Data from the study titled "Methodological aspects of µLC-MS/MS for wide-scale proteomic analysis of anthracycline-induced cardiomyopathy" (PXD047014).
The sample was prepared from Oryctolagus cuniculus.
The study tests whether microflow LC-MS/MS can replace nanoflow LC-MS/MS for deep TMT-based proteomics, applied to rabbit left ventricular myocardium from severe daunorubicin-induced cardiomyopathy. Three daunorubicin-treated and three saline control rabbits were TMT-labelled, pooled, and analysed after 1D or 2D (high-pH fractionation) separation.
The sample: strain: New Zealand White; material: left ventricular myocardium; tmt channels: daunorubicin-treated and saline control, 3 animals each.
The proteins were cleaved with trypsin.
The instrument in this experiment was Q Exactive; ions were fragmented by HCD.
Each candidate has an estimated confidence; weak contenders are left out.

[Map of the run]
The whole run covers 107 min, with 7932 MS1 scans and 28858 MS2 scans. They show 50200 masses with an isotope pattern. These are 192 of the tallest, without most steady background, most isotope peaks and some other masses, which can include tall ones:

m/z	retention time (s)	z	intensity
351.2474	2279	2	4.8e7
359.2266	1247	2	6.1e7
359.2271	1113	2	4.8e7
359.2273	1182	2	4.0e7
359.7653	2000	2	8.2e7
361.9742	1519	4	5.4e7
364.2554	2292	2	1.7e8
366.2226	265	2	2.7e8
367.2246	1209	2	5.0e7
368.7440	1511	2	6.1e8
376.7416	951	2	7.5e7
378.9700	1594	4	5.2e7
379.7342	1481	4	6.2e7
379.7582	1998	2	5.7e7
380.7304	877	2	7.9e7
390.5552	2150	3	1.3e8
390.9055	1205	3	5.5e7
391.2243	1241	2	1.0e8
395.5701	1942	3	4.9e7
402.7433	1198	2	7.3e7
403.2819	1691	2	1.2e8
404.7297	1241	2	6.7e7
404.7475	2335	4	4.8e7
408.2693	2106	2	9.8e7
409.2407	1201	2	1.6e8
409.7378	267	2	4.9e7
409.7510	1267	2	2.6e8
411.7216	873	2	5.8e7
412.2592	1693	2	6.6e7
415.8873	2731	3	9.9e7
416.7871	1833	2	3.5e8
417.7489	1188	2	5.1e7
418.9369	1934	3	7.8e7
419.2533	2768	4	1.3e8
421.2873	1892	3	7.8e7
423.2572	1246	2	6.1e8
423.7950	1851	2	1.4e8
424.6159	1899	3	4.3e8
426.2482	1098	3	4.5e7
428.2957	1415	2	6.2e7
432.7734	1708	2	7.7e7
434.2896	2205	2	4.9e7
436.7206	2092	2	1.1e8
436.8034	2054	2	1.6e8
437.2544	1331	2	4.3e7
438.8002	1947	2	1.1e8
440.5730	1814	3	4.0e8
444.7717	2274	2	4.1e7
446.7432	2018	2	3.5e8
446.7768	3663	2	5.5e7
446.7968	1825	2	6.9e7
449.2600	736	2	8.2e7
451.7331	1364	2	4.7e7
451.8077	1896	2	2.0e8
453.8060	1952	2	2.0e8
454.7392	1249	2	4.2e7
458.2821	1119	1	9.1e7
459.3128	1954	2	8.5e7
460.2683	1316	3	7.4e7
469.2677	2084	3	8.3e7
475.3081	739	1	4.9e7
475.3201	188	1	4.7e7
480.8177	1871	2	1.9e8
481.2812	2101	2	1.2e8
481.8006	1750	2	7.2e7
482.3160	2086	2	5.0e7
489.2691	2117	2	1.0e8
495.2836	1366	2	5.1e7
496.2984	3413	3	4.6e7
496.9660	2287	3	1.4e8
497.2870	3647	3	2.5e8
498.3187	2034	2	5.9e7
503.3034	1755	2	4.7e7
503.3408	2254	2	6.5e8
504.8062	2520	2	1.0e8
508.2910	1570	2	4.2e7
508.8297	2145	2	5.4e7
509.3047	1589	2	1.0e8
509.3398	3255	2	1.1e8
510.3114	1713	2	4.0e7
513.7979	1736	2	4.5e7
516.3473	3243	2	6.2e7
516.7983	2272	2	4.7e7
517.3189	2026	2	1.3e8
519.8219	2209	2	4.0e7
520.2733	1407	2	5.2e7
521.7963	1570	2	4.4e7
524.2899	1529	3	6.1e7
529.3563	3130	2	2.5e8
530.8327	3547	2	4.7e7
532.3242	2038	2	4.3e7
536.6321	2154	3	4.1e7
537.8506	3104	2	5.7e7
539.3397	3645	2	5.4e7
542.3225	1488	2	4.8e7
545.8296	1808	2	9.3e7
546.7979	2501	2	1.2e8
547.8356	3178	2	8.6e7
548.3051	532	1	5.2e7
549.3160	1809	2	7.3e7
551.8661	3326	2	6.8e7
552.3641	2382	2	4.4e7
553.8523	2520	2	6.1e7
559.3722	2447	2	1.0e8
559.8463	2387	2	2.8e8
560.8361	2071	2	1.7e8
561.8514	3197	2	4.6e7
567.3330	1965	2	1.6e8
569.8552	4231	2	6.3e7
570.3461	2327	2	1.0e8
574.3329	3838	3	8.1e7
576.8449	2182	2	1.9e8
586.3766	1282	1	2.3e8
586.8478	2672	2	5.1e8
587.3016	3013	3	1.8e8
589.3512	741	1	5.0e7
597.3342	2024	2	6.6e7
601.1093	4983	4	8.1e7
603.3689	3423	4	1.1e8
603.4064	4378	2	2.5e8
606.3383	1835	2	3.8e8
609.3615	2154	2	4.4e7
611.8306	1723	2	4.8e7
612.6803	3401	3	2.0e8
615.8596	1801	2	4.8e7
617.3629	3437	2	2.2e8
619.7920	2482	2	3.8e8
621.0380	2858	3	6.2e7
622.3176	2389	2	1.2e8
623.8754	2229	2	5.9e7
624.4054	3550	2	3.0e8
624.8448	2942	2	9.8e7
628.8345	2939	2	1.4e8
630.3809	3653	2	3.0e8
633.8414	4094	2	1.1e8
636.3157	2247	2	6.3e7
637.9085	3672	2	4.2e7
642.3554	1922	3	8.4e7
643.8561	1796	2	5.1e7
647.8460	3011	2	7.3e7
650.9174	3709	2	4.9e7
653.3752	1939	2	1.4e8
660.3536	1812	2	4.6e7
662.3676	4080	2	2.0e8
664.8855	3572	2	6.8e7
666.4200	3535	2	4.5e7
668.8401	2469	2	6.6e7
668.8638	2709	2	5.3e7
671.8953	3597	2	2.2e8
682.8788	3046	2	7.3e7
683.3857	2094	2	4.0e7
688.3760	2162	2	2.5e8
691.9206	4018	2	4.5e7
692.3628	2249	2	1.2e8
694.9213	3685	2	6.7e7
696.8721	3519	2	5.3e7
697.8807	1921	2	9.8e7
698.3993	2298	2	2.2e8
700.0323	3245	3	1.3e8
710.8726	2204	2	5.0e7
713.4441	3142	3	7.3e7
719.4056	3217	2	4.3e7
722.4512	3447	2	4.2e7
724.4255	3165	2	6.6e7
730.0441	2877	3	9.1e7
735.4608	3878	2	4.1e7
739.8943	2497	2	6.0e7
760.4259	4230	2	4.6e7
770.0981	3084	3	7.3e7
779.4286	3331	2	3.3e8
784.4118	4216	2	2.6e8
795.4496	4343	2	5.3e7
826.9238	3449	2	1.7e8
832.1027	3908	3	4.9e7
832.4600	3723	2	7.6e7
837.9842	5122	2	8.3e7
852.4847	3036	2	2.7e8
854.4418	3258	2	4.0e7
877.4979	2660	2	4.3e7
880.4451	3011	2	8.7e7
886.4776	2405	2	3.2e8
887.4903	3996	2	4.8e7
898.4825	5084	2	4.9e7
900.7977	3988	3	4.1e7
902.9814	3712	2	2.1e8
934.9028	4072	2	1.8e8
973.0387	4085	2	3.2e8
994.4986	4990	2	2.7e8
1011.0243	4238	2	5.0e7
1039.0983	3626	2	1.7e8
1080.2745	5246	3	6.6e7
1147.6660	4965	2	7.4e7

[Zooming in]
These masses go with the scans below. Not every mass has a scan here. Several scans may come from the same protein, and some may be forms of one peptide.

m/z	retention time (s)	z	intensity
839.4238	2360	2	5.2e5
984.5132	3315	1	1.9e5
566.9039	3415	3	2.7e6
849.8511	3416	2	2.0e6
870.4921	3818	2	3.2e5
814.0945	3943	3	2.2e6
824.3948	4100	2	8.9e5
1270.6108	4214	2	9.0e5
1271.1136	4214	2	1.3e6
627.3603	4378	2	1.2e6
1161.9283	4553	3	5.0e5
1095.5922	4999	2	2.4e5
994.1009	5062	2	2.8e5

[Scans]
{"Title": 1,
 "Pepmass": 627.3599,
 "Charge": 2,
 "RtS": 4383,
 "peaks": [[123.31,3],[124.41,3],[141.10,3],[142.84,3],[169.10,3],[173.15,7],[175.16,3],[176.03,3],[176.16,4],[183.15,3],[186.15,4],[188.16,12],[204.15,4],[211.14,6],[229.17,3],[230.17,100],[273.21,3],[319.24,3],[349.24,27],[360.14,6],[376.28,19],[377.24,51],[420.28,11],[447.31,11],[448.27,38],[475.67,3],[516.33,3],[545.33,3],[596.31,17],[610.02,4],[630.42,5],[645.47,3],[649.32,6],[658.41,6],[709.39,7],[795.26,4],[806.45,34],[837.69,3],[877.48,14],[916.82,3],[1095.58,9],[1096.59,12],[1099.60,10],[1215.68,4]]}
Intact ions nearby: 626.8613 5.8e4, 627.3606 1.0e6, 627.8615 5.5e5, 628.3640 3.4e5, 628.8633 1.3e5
Interpretation: (+229.16)-FAPLC(+45.99)AK(+229.16)
P(correct): 0.99
Protein: LIM domain binding 3 (LDB3, A0A5F9D453)
Ion assignments: y1 376.28; y2 447.31; y3 596.31; y4 709.39; y5 806.45; y6 877.48; b1 377.24; b2 448.27; b3 545.33; b4 658.41; a1 349.24; a2 420.28; a4 630.42; int(AP-CO) 141.10; int(AP) 169.10; int(PL-CO) 183.15; int(PL) 211.14; int(PLC(+45.99)) 360.14; intact tag 230.17

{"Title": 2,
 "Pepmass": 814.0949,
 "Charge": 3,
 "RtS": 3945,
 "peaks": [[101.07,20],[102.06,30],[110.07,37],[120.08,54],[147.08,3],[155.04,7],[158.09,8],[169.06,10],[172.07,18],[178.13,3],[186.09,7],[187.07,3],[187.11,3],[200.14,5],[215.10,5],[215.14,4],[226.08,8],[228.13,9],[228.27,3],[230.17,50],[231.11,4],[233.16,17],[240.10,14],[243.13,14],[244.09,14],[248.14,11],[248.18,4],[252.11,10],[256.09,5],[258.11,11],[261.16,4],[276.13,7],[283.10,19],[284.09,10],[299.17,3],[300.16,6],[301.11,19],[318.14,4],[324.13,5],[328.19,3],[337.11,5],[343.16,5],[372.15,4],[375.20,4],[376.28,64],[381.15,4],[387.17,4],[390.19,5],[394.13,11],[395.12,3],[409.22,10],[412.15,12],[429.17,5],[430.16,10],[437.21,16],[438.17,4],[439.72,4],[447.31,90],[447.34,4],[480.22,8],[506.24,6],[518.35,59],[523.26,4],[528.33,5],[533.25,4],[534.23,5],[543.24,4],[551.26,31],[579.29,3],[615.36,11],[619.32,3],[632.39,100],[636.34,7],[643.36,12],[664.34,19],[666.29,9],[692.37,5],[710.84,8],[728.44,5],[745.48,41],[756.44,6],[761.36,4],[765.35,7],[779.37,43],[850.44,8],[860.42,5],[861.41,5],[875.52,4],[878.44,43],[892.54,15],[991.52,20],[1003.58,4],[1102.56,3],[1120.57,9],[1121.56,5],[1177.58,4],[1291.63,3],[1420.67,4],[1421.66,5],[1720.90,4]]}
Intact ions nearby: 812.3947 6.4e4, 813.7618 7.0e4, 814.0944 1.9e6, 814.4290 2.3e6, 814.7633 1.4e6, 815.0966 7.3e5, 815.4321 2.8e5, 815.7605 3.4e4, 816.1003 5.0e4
Interpretation: (+229.16)-TEC(+45.99)AVVLGSLAMGTENNVK(+229.16)
P(correct): 0.60
Alternative assignments: something else, probability 0.40
Protein: Armadillo repeat-containing protein 8 (ARMC8, A0A5F9CTC3), if the peptide is right
Ion assignments: y1 376.28; b5 779.37; b6 878.44; b7 991.52; b5-H2O 761.36; b6-H2O 860.42; a6 850.44; imm. E 102.06; intact tag 230.17

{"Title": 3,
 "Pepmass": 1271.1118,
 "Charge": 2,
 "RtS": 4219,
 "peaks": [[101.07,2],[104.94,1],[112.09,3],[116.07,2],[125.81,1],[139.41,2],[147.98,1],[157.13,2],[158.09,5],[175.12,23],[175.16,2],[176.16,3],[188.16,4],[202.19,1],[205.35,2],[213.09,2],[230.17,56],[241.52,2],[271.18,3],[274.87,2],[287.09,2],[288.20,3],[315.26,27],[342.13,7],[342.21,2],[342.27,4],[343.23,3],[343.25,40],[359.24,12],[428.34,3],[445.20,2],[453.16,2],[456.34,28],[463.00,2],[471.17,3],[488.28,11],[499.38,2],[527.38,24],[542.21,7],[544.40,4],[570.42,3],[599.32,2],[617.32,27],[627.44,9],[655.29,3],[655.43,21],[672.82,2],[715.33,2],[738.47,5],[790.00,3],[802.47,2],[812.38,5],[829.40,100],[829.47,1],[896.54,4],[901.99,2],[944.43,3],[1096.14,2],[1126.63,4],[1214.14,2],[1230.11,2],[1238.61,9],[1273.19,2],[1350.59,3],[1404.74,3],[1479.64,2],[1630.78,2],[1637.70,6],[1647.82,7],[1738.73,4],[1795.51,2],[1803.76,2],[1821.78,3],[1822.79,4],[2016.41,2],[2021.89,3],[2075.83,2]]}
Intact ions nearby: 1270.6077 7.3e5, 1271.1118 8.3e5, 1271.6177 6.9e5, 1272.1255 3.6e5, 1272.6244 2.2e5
Interpretation: (+229.16)-ILAQM(+15.99)TGTEFMQDPDEEALR as its M+1 isotope
P(correct): 0.99
Protein: LIM domain binding 3 (LDB3, A0A5F9D453)
Ion assignments: y1 175.12; y2 288.20; y3 359.24; y4 488.28; y5 617.32; y7 829.40; y8 944.43; y11 1350.59; y12 1479.64; y14 1637.70; b1 343.25; b2 456.34; b3 527.38; b4 655.43; b5 802.47; y1-NH3 158.09; y2-NH3 271.18; y3-NH3 342.21; y5-H2O 599.32; y6-NH3 715.33; y7-NH3 812.38; b5-CH4SO 738.47; b7-CH4SO 896.54; b9-CH4SO 1126.63; b11-CH4SO 1404.74; b13-CH4SO 1647.82; a1 315.26; a2 428.34; a3 499.38; a4 627.44; prec-CH4SO^2+ 1238.61; int(DP) 213.09; int(PDE) 342.13; int(PDEE) 471.17; int(PDEEA) 542.21; int(PDEEAL) 655.29; imm. Q 101.07; imm. R-NH3 112.09; intact tag 230.17

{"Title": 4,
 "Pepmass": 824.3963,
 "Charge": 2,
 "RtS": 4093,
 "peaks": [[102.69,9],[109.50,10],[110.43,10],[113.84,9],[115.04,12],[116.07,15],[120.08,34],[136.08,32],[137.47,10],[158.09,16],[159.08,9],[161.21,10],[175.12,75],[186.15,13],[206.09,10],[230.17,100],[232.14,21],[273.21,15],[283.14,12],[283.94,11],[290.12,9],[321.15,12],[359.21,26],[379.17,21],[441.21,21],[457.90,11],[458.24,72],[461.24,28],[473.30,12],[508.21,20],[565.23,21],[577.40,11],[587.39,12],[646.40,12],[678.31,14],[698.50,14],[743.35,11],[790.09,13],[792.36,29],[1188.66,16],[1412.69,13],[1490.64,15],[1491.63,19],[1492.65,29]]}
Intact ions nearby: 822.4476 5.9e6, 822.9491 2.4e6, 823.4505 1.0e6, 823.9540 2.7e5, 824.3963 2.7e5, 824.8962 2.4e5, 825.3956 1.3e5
Interpretation: (+229.16)-C(+45.99)EGINISGNFYR
P(correct): 0.99
Protein: Large ribosomal subunit protein uL13 (RPL13A, G1TVS8)
Ion assignments: y1 175.12; y6 743.35; b1 379.17; b2 508.21; b3 565.23; b4 678.31; b5 792.36; y1-NH3 158.09; y2-NH3 321.15; imm. F 120.08; imm. Y 136.08; intact tag 230.17

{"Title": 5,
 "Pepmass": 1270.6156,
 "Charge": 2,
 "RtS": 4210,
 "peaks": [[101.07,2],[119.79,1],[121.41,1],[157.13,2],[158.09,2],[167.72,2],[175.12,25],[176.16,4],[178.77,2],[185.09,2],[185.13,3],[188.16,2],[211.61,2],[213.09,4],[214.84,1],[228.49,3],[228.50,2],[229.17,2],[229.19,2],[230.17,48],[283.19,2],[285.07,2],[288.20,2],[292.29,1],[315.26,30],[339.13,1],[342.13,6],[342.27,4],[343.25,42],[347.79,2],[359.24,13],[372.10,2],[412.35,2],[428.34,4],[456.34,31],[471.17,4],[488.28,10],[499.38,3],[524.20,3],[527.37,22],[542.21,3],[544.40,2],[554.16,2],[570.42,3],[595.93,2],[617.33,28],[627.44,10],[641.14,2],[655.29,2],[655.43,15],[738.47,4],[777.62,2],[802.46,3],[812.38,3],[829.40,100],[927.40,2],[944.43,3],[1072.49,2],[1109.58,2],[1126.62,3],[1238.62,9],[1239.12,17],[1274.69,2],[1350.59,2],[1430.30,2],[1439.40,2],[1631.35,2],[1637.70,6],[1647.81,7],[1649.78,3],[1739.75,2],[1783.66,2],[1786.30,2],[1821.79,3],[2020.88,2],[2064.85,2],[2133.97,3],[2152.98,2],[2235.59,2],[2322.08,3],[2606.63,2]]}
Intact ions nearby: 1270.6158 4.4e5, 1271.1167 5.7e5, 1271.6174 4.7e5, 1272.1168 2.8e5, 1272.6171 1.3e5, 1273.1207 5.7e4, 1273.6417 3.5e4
Interpretation: (+229.16)-ILAQM(+15.99)TGTEFMQDPDEEALR
P(correct): 0.99
Protein: LIM domain binding 3 (LDB3, A0A5F9D453)
Ion assignments: y1 175.12; y2 288.20; y3 359.24; y4 488.28; y5 617.33; y7 829.40; y8 944.43; y9 1072.49; y11 1350.59; y14 1637.70; b1 343.25; b2 456.34; b3 527.37; b4 655.43; b5 802.46; y1-NH3 158.09; y7-NH3 812.38; y8-NH3 927.40; y16-CH4SO 1821.79; y18-CH4SO 2020.88; y19-CH4SO 2133.97; b5-CH4SO 738.47; b9-CH4SO 1126.62; a1 315.26; a2 428.34; a3 499.38; a4 627.44; prec-CH4SO^2+ 1238.62; int(LA-CO) 157.13; int(DP-CO) 185.09; int(LA) 185.13; int(DP) 213.09; int(PDE) 342.13; int(PDEE) 471.17; int(PDEEA) 542.21; int(PDEEAL) 655.29; imm. Q 101.07; intact tag 230.17; prec-CH4SO^2+ 13C 1239.12

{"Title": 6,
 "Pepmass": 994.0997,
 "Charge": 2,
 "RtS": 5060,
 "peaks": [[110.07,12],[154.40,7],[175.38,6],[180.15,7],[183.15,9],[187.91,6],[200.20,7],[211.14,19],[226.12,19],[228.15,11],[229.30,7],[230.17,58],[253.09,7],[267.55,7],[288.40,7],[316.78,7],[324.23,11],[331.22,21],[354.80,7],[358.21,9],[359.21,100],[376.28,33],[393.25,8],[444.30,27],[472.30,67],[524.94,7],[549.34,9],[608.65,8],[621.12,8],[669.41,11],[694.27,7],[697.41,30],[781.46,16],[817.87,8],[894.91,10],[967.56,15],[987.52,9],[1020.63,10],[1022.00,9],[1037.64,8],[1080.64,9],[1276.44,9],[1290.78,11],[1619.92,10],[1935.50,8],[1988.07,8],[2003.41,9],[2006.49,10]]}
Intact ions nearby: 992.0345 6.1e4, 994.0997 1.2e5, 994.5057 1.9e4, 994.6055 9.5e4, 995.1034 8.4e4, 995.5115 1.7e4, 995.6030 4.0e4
Interpretation: (+229.16)-ELPQPLLSVEYLK(+229.16)
P(correct): 0.99
Protein: Rho GTPase-activating protein 18 (ARHGAP18, G1SX88)
Ion assignments: y1 376.28; y4 781.46; y6 967.56; y7 1080.64; y9 1290.78; b1 359.21; b2 472.30; b4 697.41; b7 1020.63; a1 331.22; a2 444.30; a4 669.41; int(LP-CO) 183.15; int(LP) 211.14; int(PQ) 226.12; int(PLL) 324.23; int(PQPLL) 549.34; intact tag 230.17

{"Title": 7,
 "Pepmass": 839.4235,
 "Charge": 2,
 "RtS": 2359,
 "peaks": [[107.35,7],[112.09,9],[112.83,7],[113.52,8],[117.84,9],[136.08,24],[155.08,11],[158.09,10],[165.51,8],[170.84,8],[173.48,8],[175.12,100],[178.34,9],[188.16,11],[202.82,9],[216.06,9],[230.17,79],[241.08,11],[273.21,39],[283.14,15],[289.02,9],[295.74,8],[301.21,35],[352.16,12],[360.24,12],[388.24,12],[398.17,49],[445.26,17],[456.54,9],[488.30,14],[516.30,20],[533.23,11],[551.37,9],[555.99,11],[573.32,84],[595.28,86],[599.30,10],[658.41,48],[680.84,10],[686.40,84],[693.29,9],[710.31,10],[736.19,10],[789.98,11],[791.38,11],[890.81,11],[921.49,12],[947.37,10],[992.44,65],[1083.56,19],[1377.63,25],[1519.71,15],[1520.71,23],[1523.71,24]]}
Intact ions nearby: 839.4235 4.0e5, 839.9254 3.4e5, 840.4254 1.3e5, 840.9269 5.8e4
Interpretation: (+229.16)-ASGAGLPGGADYQER
P(correct): 0.99
Protein: LIM domain binding 3 (LDB3, A0A5F9D453)
Ion assignments: y1 175.12; y4 595.28; y5 710.31; y9 992.44; y14 1377.63; b1 301.21; b2 388.24; b3 445.26; b4 516.30; b5 573.32; b6 686.40; b11 1083.56; y1-NH3 158.09; y5-NH3 693.29; a1 273.21; a2 360.24; a4 488.30; a6 658.41; int(PG) 155.08; int(PGGA) 283.14; int(PGGAD) 398.17; imm. R-NH3 112.09; imm. Y 136.08; intact tag 230.17

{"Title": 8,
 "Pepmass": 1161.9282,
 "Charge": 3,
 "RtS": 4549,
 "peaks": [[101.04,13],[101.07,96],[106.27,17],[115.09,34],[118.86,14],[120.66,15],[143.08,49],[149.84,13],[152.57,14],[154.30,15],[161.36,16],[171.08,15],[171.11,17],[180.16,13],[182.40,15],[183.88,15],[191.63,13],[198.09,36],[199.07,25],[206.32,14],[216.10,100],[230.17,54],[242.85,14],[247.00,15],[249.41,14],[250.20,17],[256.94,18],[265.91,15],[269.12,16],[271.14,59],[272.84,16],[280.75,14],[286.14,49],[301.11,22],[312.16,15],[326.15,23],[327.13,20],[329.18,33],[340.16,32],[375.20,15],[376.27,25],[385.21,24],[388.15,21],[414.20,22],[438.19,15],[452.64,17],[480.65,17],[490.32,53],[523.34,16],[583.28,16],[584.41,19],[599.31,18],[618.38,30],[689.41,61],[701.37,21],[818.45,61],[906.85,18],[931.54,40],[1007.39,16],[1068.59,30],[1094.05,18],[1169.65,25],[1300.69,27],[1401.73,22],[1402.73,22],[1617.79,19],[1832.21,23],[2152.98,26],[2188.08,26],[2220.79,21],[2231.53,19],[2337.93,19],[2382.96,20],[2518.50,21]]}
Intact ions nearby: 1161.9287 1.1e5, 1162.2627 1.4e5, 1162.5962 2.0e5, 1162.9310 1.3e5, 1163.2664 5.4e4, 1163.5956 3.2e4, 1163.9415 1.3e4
Interpretation: AAQSQLSQGDLVVAIDGVNTDTMTHLEAQNK(+229.16)
P(correct): 0.99
Protein: LIM domain binding 3 (LDB3, A0A5F9D453)
Ion assignments: y1 376.27; y2 490.32; y3 618.38; y4 689.41; y5 818.45; y6 931.54; y7 1068.59; y8 1169.65; y9 1300.69; y10 1401.73; y10^2+ 701.37; y12 1617.79; y18^2+ 1094.05; b2 143.08; b3 271.14; b6 599.31; b4-H2O 340.16; a2 115.09; int(GDL) 286.14; int(QGD) 301.11; int(SQL) 329.18; int(GDLV) 385.21; int(SQGD) 388.15; int(QGDL) 414.20; imm. Q 101.07; intact tag 230.17; y10 13C 1402.73

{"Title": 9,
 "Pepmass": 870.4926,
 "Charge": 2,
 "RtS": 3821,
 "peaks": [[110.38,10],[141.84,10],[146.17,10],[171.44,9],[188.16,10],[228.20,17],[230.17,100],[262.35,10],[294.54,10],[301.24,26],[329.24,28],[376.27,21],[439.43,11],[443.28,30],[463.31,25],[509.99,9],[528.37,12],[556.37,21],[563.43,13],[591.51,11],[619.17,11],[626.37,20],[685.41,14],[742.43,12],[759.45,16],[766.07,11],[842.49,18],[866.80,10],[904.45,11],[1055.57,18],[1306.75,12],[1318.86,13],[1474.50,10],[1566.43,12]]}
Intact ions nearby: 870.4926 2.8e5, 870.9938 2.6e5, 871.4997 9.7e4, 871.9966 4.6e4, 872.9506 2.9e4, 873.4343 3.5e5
Interpretation: (+229.16)-VNLEGQPFYSK(+229.16)
P(correct): 0.99
Protein: LIM domain binding 3 (LDB3, A0A5F9D453)
Ion assignments: y1 376.27; y2 463.31; y3 626.37; y7 1055.57; b1 329.24; b2 443.28; b3 556.37; b4 685.41; b5 742.43; a1 301.24; a3 528.37; intact tag 230.17

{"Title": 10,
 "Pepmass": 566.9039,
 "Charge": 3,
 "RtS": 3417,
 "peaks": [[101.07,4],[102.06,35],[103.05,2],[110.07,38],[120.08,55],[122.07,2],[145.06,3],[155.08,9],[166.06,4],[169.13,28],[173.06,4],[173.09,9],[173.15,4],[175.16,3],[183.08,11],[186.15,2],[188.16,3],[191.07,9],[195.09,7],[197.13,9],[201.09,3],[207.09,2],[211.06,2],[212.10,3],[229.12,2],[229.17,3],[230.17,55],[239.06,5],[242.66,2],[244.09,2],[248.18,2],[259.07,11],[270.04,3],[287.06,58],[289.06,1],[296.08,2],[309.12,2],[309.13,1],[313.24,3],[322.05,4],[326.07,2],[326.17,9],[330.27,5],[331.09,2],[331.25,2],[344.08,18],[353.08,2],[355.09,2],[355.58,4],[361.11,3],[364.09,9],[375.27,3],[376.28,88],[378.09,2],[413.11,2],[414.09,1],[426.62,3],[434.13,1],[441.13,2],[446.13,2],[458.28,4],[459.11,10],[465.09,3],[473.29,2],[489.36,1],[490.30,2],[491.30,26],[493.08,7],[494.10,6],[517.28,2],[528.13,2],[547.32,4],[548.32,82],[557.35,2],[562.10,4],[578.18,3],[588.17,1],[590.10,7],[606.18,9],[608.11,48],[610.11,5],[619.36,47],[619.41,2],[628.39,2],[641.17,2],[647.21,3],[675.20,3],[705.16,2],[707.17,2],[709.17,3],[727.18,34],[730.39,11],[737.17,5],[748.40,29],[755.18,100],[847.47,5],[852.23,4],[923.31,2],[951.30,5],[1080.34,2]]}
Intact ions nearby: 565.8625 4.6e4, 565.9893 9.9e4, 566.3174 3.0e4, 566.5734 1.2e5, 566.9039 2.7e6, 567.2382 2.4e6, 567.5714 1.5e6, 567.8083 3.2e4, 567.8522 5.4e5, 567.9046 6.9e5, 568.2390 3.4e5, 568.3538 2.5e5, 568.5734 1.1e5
Interpretation: C(+45.99)HGC(+45.99)DFPVEAGDK(+229.16)
P(correct): 0.99
Protein: LIM domain binding 3 (LDB3, A0A5F9D453)
Ion assignments: y1 376.28; y2 491.30; y3 548.32; y4 619.36; y5 748.40; y6 847.47; b2 287.06; b3 344.08; b4 493.08; b5 608.11; b6 755.18; b6^2+ 378.09; b7 852.23; b7^2+ 426.62; b8 951.30; b9 1080.34; y2-H2O 473.29; y5-H2O 730.39; b3-H2O 326.07; b5-H2O 590.10; b6-H2O 737.17; a2 259.07; a4 465.09; a6 727.18; a8 923.31; int(GD-CO) 145.06; int(PV-CO) 169.13; int(GD) 173.06; int(EA-CO) 173.09; int(EA-H2O) 183.08; int(HG) 195.09; int(PV) 197.13; int(EA) 201.09; int(VE) 229.12; int(AGD) 244.09; int(GC(+45.99)D) 322.05; int(PVE) 326.17; int(HGC(+45.99)D) 459.11; imm. E 102.06; imm. H 110.07; imm. F 120.08; intact tag 230.17

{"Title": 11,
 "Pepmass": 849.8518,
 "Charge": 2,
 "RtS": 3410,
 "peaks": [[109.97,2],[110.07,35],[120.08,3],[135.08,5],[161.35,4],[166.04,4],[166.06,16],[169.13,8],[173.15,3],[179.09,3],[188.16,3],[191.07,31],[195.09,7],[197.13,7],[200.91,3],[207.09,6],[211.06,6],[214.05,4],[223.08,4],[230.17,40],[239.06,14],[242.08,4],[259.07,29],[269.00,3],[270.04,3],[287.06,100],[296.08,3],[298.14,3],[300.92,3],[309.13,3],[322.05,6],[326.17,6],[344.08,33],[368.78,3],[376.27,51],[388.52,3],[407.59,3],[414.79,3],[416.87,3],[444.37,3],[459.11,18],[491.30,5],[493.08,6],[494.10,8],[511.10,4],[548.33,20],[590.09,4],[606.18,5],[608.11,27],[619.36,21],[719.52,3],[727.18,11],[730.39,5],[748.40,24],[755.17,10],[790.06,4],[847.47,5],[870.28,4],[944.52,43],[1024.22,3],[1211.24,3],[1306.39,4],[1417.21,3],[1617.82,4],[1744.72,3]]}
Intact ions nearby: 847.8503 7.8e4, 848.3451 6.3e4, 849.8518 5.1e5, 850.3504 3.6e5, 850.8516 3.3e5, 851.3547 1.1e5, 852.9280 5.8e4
The same neutral mass as scan 10, at another charge and at about the same time. Recurring here: that scan's b5, b6, y1, y2, y3, y4, y5 and y6.
Interpretation: C(+45.99)HGC(+45.99)DFPVEAGDK(+229.16)
P(correct): 0.99
Protein: LIM domain binding 3 (LDB3, A0A5F9D453)
Ion assignments: y1 376.27; y2 491.30; y3 548.33; y4 619.36; y5 748.40; y6 847.47; y7 944.52; b2 287.06; b3 344.08; b4 493.08; b5 608.11; b6 755.17; y5-H2O 730.39; b5-H2O 590.09; a2 259.07; a6 727.18; int(PV-CO) 169.13; int(HG) 195.09; int(PV) 197.13; int(GC(+45.99)D) 322.05; int(PVE) 326.17; int(HGC(+45.99)D) 459.11; imm. H 110.07; imm. F 120.08; intact tag 230.17

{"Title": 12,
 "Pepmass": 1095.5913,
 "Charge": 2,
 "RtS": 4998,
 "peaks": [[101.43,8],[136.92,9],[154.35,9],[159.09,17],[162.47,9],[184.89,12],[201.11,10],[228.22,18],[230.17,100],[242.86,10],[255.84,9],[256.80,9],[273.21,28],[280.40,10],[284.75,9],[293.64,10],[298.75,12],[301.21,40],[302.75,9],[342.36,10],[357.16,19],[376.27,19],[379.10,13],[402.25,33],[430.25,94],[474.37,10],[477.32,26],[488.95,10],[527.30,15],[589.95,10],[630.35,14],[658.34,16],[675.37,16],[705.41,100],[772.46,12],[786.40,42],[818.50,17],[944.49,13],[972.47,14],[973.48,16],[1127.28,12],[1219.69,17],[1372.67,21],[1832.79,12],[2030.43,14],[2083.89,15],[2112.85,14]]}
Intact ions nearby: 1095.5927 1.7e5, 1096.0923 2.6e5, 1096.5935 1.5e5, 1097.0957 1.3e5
Interpretation: (+229.16)-AEPMQWASLELPMTK(+229.16)
P(correct): 0.99
Protein: Cysteine and histidine-rich domain-containing protein 1 (CHORDC1, G1T6T5)
Ion assignments: y1 376.27; y2 477.32; y4 705.41; y5 818.50; b1 301.21; b2 430.25; b3 527.30; b4 658.34; b5 786.40; b6 972.47; b10 1372.67; a1 273.21; a2 402.25; a4 630.35; a6 944.49; int(PMQ) 357.16; imm. W 159.09; intact tag 230.17; b6 13C 973.48

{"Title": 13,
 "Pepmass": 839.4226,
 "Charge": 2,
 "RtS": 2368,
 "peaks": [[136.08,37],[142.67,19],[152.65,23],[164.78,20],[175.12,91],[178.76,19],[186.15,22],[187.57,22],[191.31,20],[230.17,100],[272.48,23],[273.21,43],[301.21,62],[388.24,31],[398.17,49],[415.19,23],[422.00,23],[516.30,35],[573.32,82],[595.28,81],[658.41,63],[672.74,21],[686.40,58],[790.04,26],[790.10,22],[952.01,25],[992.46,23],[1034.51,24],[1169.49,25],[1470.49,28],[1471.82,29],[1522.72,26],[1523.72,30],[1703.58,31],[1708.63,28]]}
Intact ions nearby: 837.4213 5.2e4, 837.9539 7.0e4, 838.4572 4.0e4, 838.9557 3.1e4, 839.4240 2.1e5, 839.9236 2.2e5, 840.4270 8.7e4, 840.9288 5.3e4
The same precursor as scan 7 and at about the same time. The peaks in common include that scan's b1, b2, b4, b5, b6, y1 and y4.
Interpretation: (+229.16)-ASGAGLPGGADYQER
P(correct): 0.99
Protein: LIM domain binding 3 (LDB3, A0A5F9D453)
Ion assignments: y1 175.12; y4 595.28; b1 301.21; b2 388.24; b4 516.30; b5 573.32; b6 686.40; y3-NH3 415.19; a1 273.21; a6 658.41; int(PGGAD) 398.17; imm. Y 136.08; intact tag 230.17

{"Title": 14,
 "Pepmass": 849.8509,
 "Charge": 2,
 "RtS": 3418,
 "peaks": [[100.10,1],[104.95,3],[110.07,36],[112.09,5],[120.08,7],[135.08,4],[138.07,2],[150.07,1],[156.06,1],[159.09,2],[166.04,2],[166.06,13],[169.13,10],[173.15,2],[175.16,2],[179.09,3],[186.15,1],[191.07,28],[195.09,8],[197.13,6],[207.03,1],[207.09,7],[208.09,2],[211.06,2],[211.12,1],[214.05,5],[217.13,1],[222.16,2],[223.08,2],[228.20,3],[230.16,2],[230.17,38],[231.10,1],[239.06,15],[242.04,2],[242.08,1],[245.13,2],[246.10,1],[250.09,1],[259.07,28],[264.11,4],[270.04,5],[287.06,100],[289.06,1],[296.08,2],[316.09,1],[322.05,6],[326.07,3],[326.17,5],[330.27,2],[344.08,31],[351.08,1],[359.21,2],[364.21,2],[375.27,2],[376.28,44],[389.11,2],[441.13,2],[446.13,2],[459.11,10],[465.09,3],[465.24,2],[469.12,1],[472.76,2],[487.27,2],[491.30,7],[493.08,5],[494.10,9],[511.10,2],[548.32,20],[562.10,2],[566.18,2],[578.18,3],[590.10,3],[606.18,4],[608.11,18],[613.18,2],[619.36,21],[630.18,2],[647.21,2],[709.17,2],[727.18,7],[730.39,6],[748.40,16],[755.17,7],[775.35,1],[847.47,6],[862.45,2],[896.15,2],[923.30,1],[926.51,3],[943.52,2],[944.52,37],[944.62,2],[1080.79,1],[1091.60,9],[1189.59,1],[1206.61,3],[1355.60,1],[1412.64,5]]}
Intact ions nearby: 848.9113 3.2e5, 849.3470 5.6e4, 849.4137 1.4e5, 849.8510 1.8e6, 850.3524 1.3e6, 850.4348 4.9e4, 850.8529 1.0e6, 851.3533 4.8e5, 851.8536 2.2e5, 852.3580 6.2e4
Same precursor as scan 11 and at about the same time. Recurring here: that scan's b6, y1, y2, y3, y4, y5, y6 and y7.
Interpretation: C(+45.99)HGC(+45.99)DFPVEAGDK(+229.16)
P(correct): 0.99
Protein: LIM domain binding 3 (LDB3, A0A5F9D453)
Ion assignments: y1 376.28; y2 491.30; y3 548.32; y4 619.36; y5 748.40; y6 847.47; y7 944.52; y7^2+ 472.76; y8 1091.60; y9 1206.61; y11 1412.64; y12^2+ 775.35; b2 287.06; b3 344.08; b4 493.08; b5 608.11; b6 755.17; y5-H2O 730.39; y7-H2O 926.51; y9-NH3 1189.59; b3-H2O 326.07; b5-H2O 590.10; a2 259.07; a3 316.09; a4 465.09; a6 727.18; int(PV-CO) 169.13; int(HG) 195.09; int(PV) 197.13; int(GC(+45.99)) 207.03; int(FP-CO) 217.13; int(FP) 245.13; int(GC(+45.99)D) 322.05; int(PVE) 326.17; int(HGC(+45.99)D) 459.11; int(GC(+45.99)DF) 469.12; imm. H 110.07; imm. F 120.08; intact tag 230.17

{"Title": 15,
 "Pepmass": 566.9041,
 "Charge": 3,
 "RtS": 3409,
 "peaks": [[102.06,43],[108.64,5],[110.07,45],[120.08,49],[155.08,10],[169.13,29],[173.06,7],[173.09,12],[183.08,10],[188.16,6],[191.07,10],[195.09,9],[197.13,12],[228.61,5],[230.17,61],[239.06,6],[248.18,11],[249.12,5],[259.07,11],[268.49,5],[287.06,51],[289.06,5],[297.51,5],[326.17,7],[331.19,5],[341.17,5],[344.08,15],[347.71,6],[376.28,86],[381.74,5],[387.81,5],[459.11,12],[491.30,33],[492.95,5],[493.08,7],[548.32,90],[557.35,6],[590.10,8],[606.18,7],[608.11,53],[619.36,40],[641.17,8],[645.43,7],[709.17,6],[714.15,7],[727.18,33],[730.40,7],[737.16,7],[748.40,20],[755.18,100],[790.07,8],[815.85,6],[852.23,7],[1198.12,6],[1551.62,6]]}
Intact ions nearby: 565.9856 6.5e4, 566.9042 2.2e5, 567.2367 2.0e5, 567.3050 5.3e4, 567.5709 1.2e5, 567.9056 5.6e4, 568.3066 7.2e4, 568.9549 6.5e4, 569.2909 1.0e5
The same precursor as scan 10 and at about the same time. Recurring here: that scan's b5, b6, b7, y1, y2, y3, y4 and y5.
Interpretation: C(+45.99)HGC(+45.99)DFPVEAGDK(+229.16)
P(correct): 0.99
Protein: LIM domain binding 3 (LDB3, A0A5F9D453)
Ion assignments: y1 376.28; y2 491.30; y3 548.32; y4 619.36; y5 748.40; b2 287.06; b3 344.08; b4 493.08; b5 608.11; b6 755.18; b7 852.23; y5-H2O 730.40; b5-H2O 590.10; b6-H2O 737.16; a2 259.07; a6 727.18; int(PV-CO) 169.13; int(GD) 173.06; int(HG) 195.09; int(PV) 197.13; int(PVE) 326.17; int(HGC(+45.99)D) 459.11; imm. E 102.06; imm. H 110.07; imm. F 120.08; intact tag 230.17

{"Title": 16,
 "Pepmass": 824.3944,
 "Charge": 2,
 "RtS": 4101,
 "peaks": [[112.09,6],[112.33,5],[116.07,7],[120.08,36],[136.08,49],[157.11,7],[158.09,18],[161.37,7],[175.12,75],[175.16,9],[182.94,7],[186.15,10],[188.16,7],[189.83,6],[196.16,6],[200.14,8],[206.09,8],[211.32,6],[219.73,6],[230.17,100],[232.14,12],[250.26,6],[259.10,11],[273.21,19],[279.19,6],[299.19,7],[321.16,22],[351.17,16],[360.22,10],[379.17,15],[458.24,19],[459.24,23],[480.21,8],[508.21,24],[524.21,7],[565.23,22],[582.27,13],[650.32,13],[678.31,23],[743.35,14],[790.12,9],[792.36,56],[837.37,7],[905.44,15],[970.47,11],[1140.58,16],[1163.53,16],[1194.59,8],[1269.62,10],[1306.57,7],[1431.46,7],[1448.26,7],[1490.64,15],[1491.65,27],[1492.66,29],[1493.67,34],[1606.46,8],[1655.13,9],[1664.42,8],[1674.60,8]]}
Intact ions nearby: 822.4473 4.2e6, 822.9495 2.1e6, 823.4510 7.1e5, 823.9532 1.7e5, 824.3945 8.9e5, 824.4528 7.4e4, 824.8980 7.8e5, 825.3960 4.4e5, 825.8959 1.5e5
The same precursor as scan 4 and at about the same time. Recurring here: scan 4's b1, b2, b3, b4, b5, y1 and y6.
Interpretation: (+229.16)-C(+45.99)EGINISGNFYR
P(correct): 0.99
Protein: Large ribosomal subunit protein uL13 (RPL13A, G1TVS8)
Ion assignments: y1 175.12; y6 743.35; y8 970.47; y10 1140.58; y11 1269.62; b1 379.17; b2 508.21; b3 565.23; b4 678.31; b5 792.36; b6 905.44; b9 1163.53; y1-H2O 157.11; y1-NH3 158.09; y2-NH3 321.16; y4-NH3 582.27; a1 351.17; a2 480.21; int(SGN) 259.10; imm. R-NH3 112.09; imm. F 120.08; imm. Y 136.08; intact tag 230.17

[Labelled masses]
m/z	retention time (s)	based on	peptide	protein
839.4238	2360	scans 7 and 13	(+229.16)-ASGAGLPGGADYQER	LDB3
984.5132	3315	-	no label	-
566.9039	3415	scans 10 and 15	C(+45.99)HGC(+45.99)DFPVEAGDK(+229.16)	LDB3
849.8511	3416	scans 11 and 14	C(+45.99)HGC(+45.99)DFPVEAGDK(+229.16)	LDB3
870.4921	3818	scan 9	(+229.16)-VNLEGQPFYSK(+229.16)	LDB3
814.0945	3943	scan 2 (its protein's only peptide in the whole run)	(+229.16)-TEC(+45.99)AVVLGSLAMGTENNVK(+229.16) (uncertain)	ARMC8, if the peptide is right (rests on one peptide)
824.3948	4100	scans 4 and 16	(+229.16)-C(+45.99)EGINISGNFYR	RPL13A
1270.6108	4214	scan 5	(+229.16)-ILAQM(+15.99)TGTEFMQDPDEEALR	LDB3
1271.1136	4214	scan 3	(+229.16)-ILAQM(+15.99)TGTEFMQDPDEEALR as its M+1 isotope	LDB3
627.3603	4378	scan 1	(+229.16)-FAPLC(+45.99)AK(+229.16)	LDB3
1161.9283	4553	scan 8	AAQSQLSQGDLVVAIDGVNTDTMTHLEAQNK(+229.16)	LDB3
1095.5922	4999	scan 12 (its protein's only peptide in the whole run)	(+229.16)-AEPMQWASLELPMTK(+229.16)	CHORDC1 (rests on one peptide)
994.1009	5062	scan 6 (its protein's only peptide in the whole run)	(+229.16)-ELPQPLLSVEYLK(+229.16)	ARHGAP18 (rests on one peptide)

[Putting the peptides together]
- Scans 1, 3, 5, 7, 8, 9, 10, 11, 13, 14 and 15: 6 peptides of LIM domain binding 3 (LDB3, A0A5F9D453). These scans cover residues 38-68, 206-220, 334-353, 647-653, 710-722 and 743-753 of its 768 residues.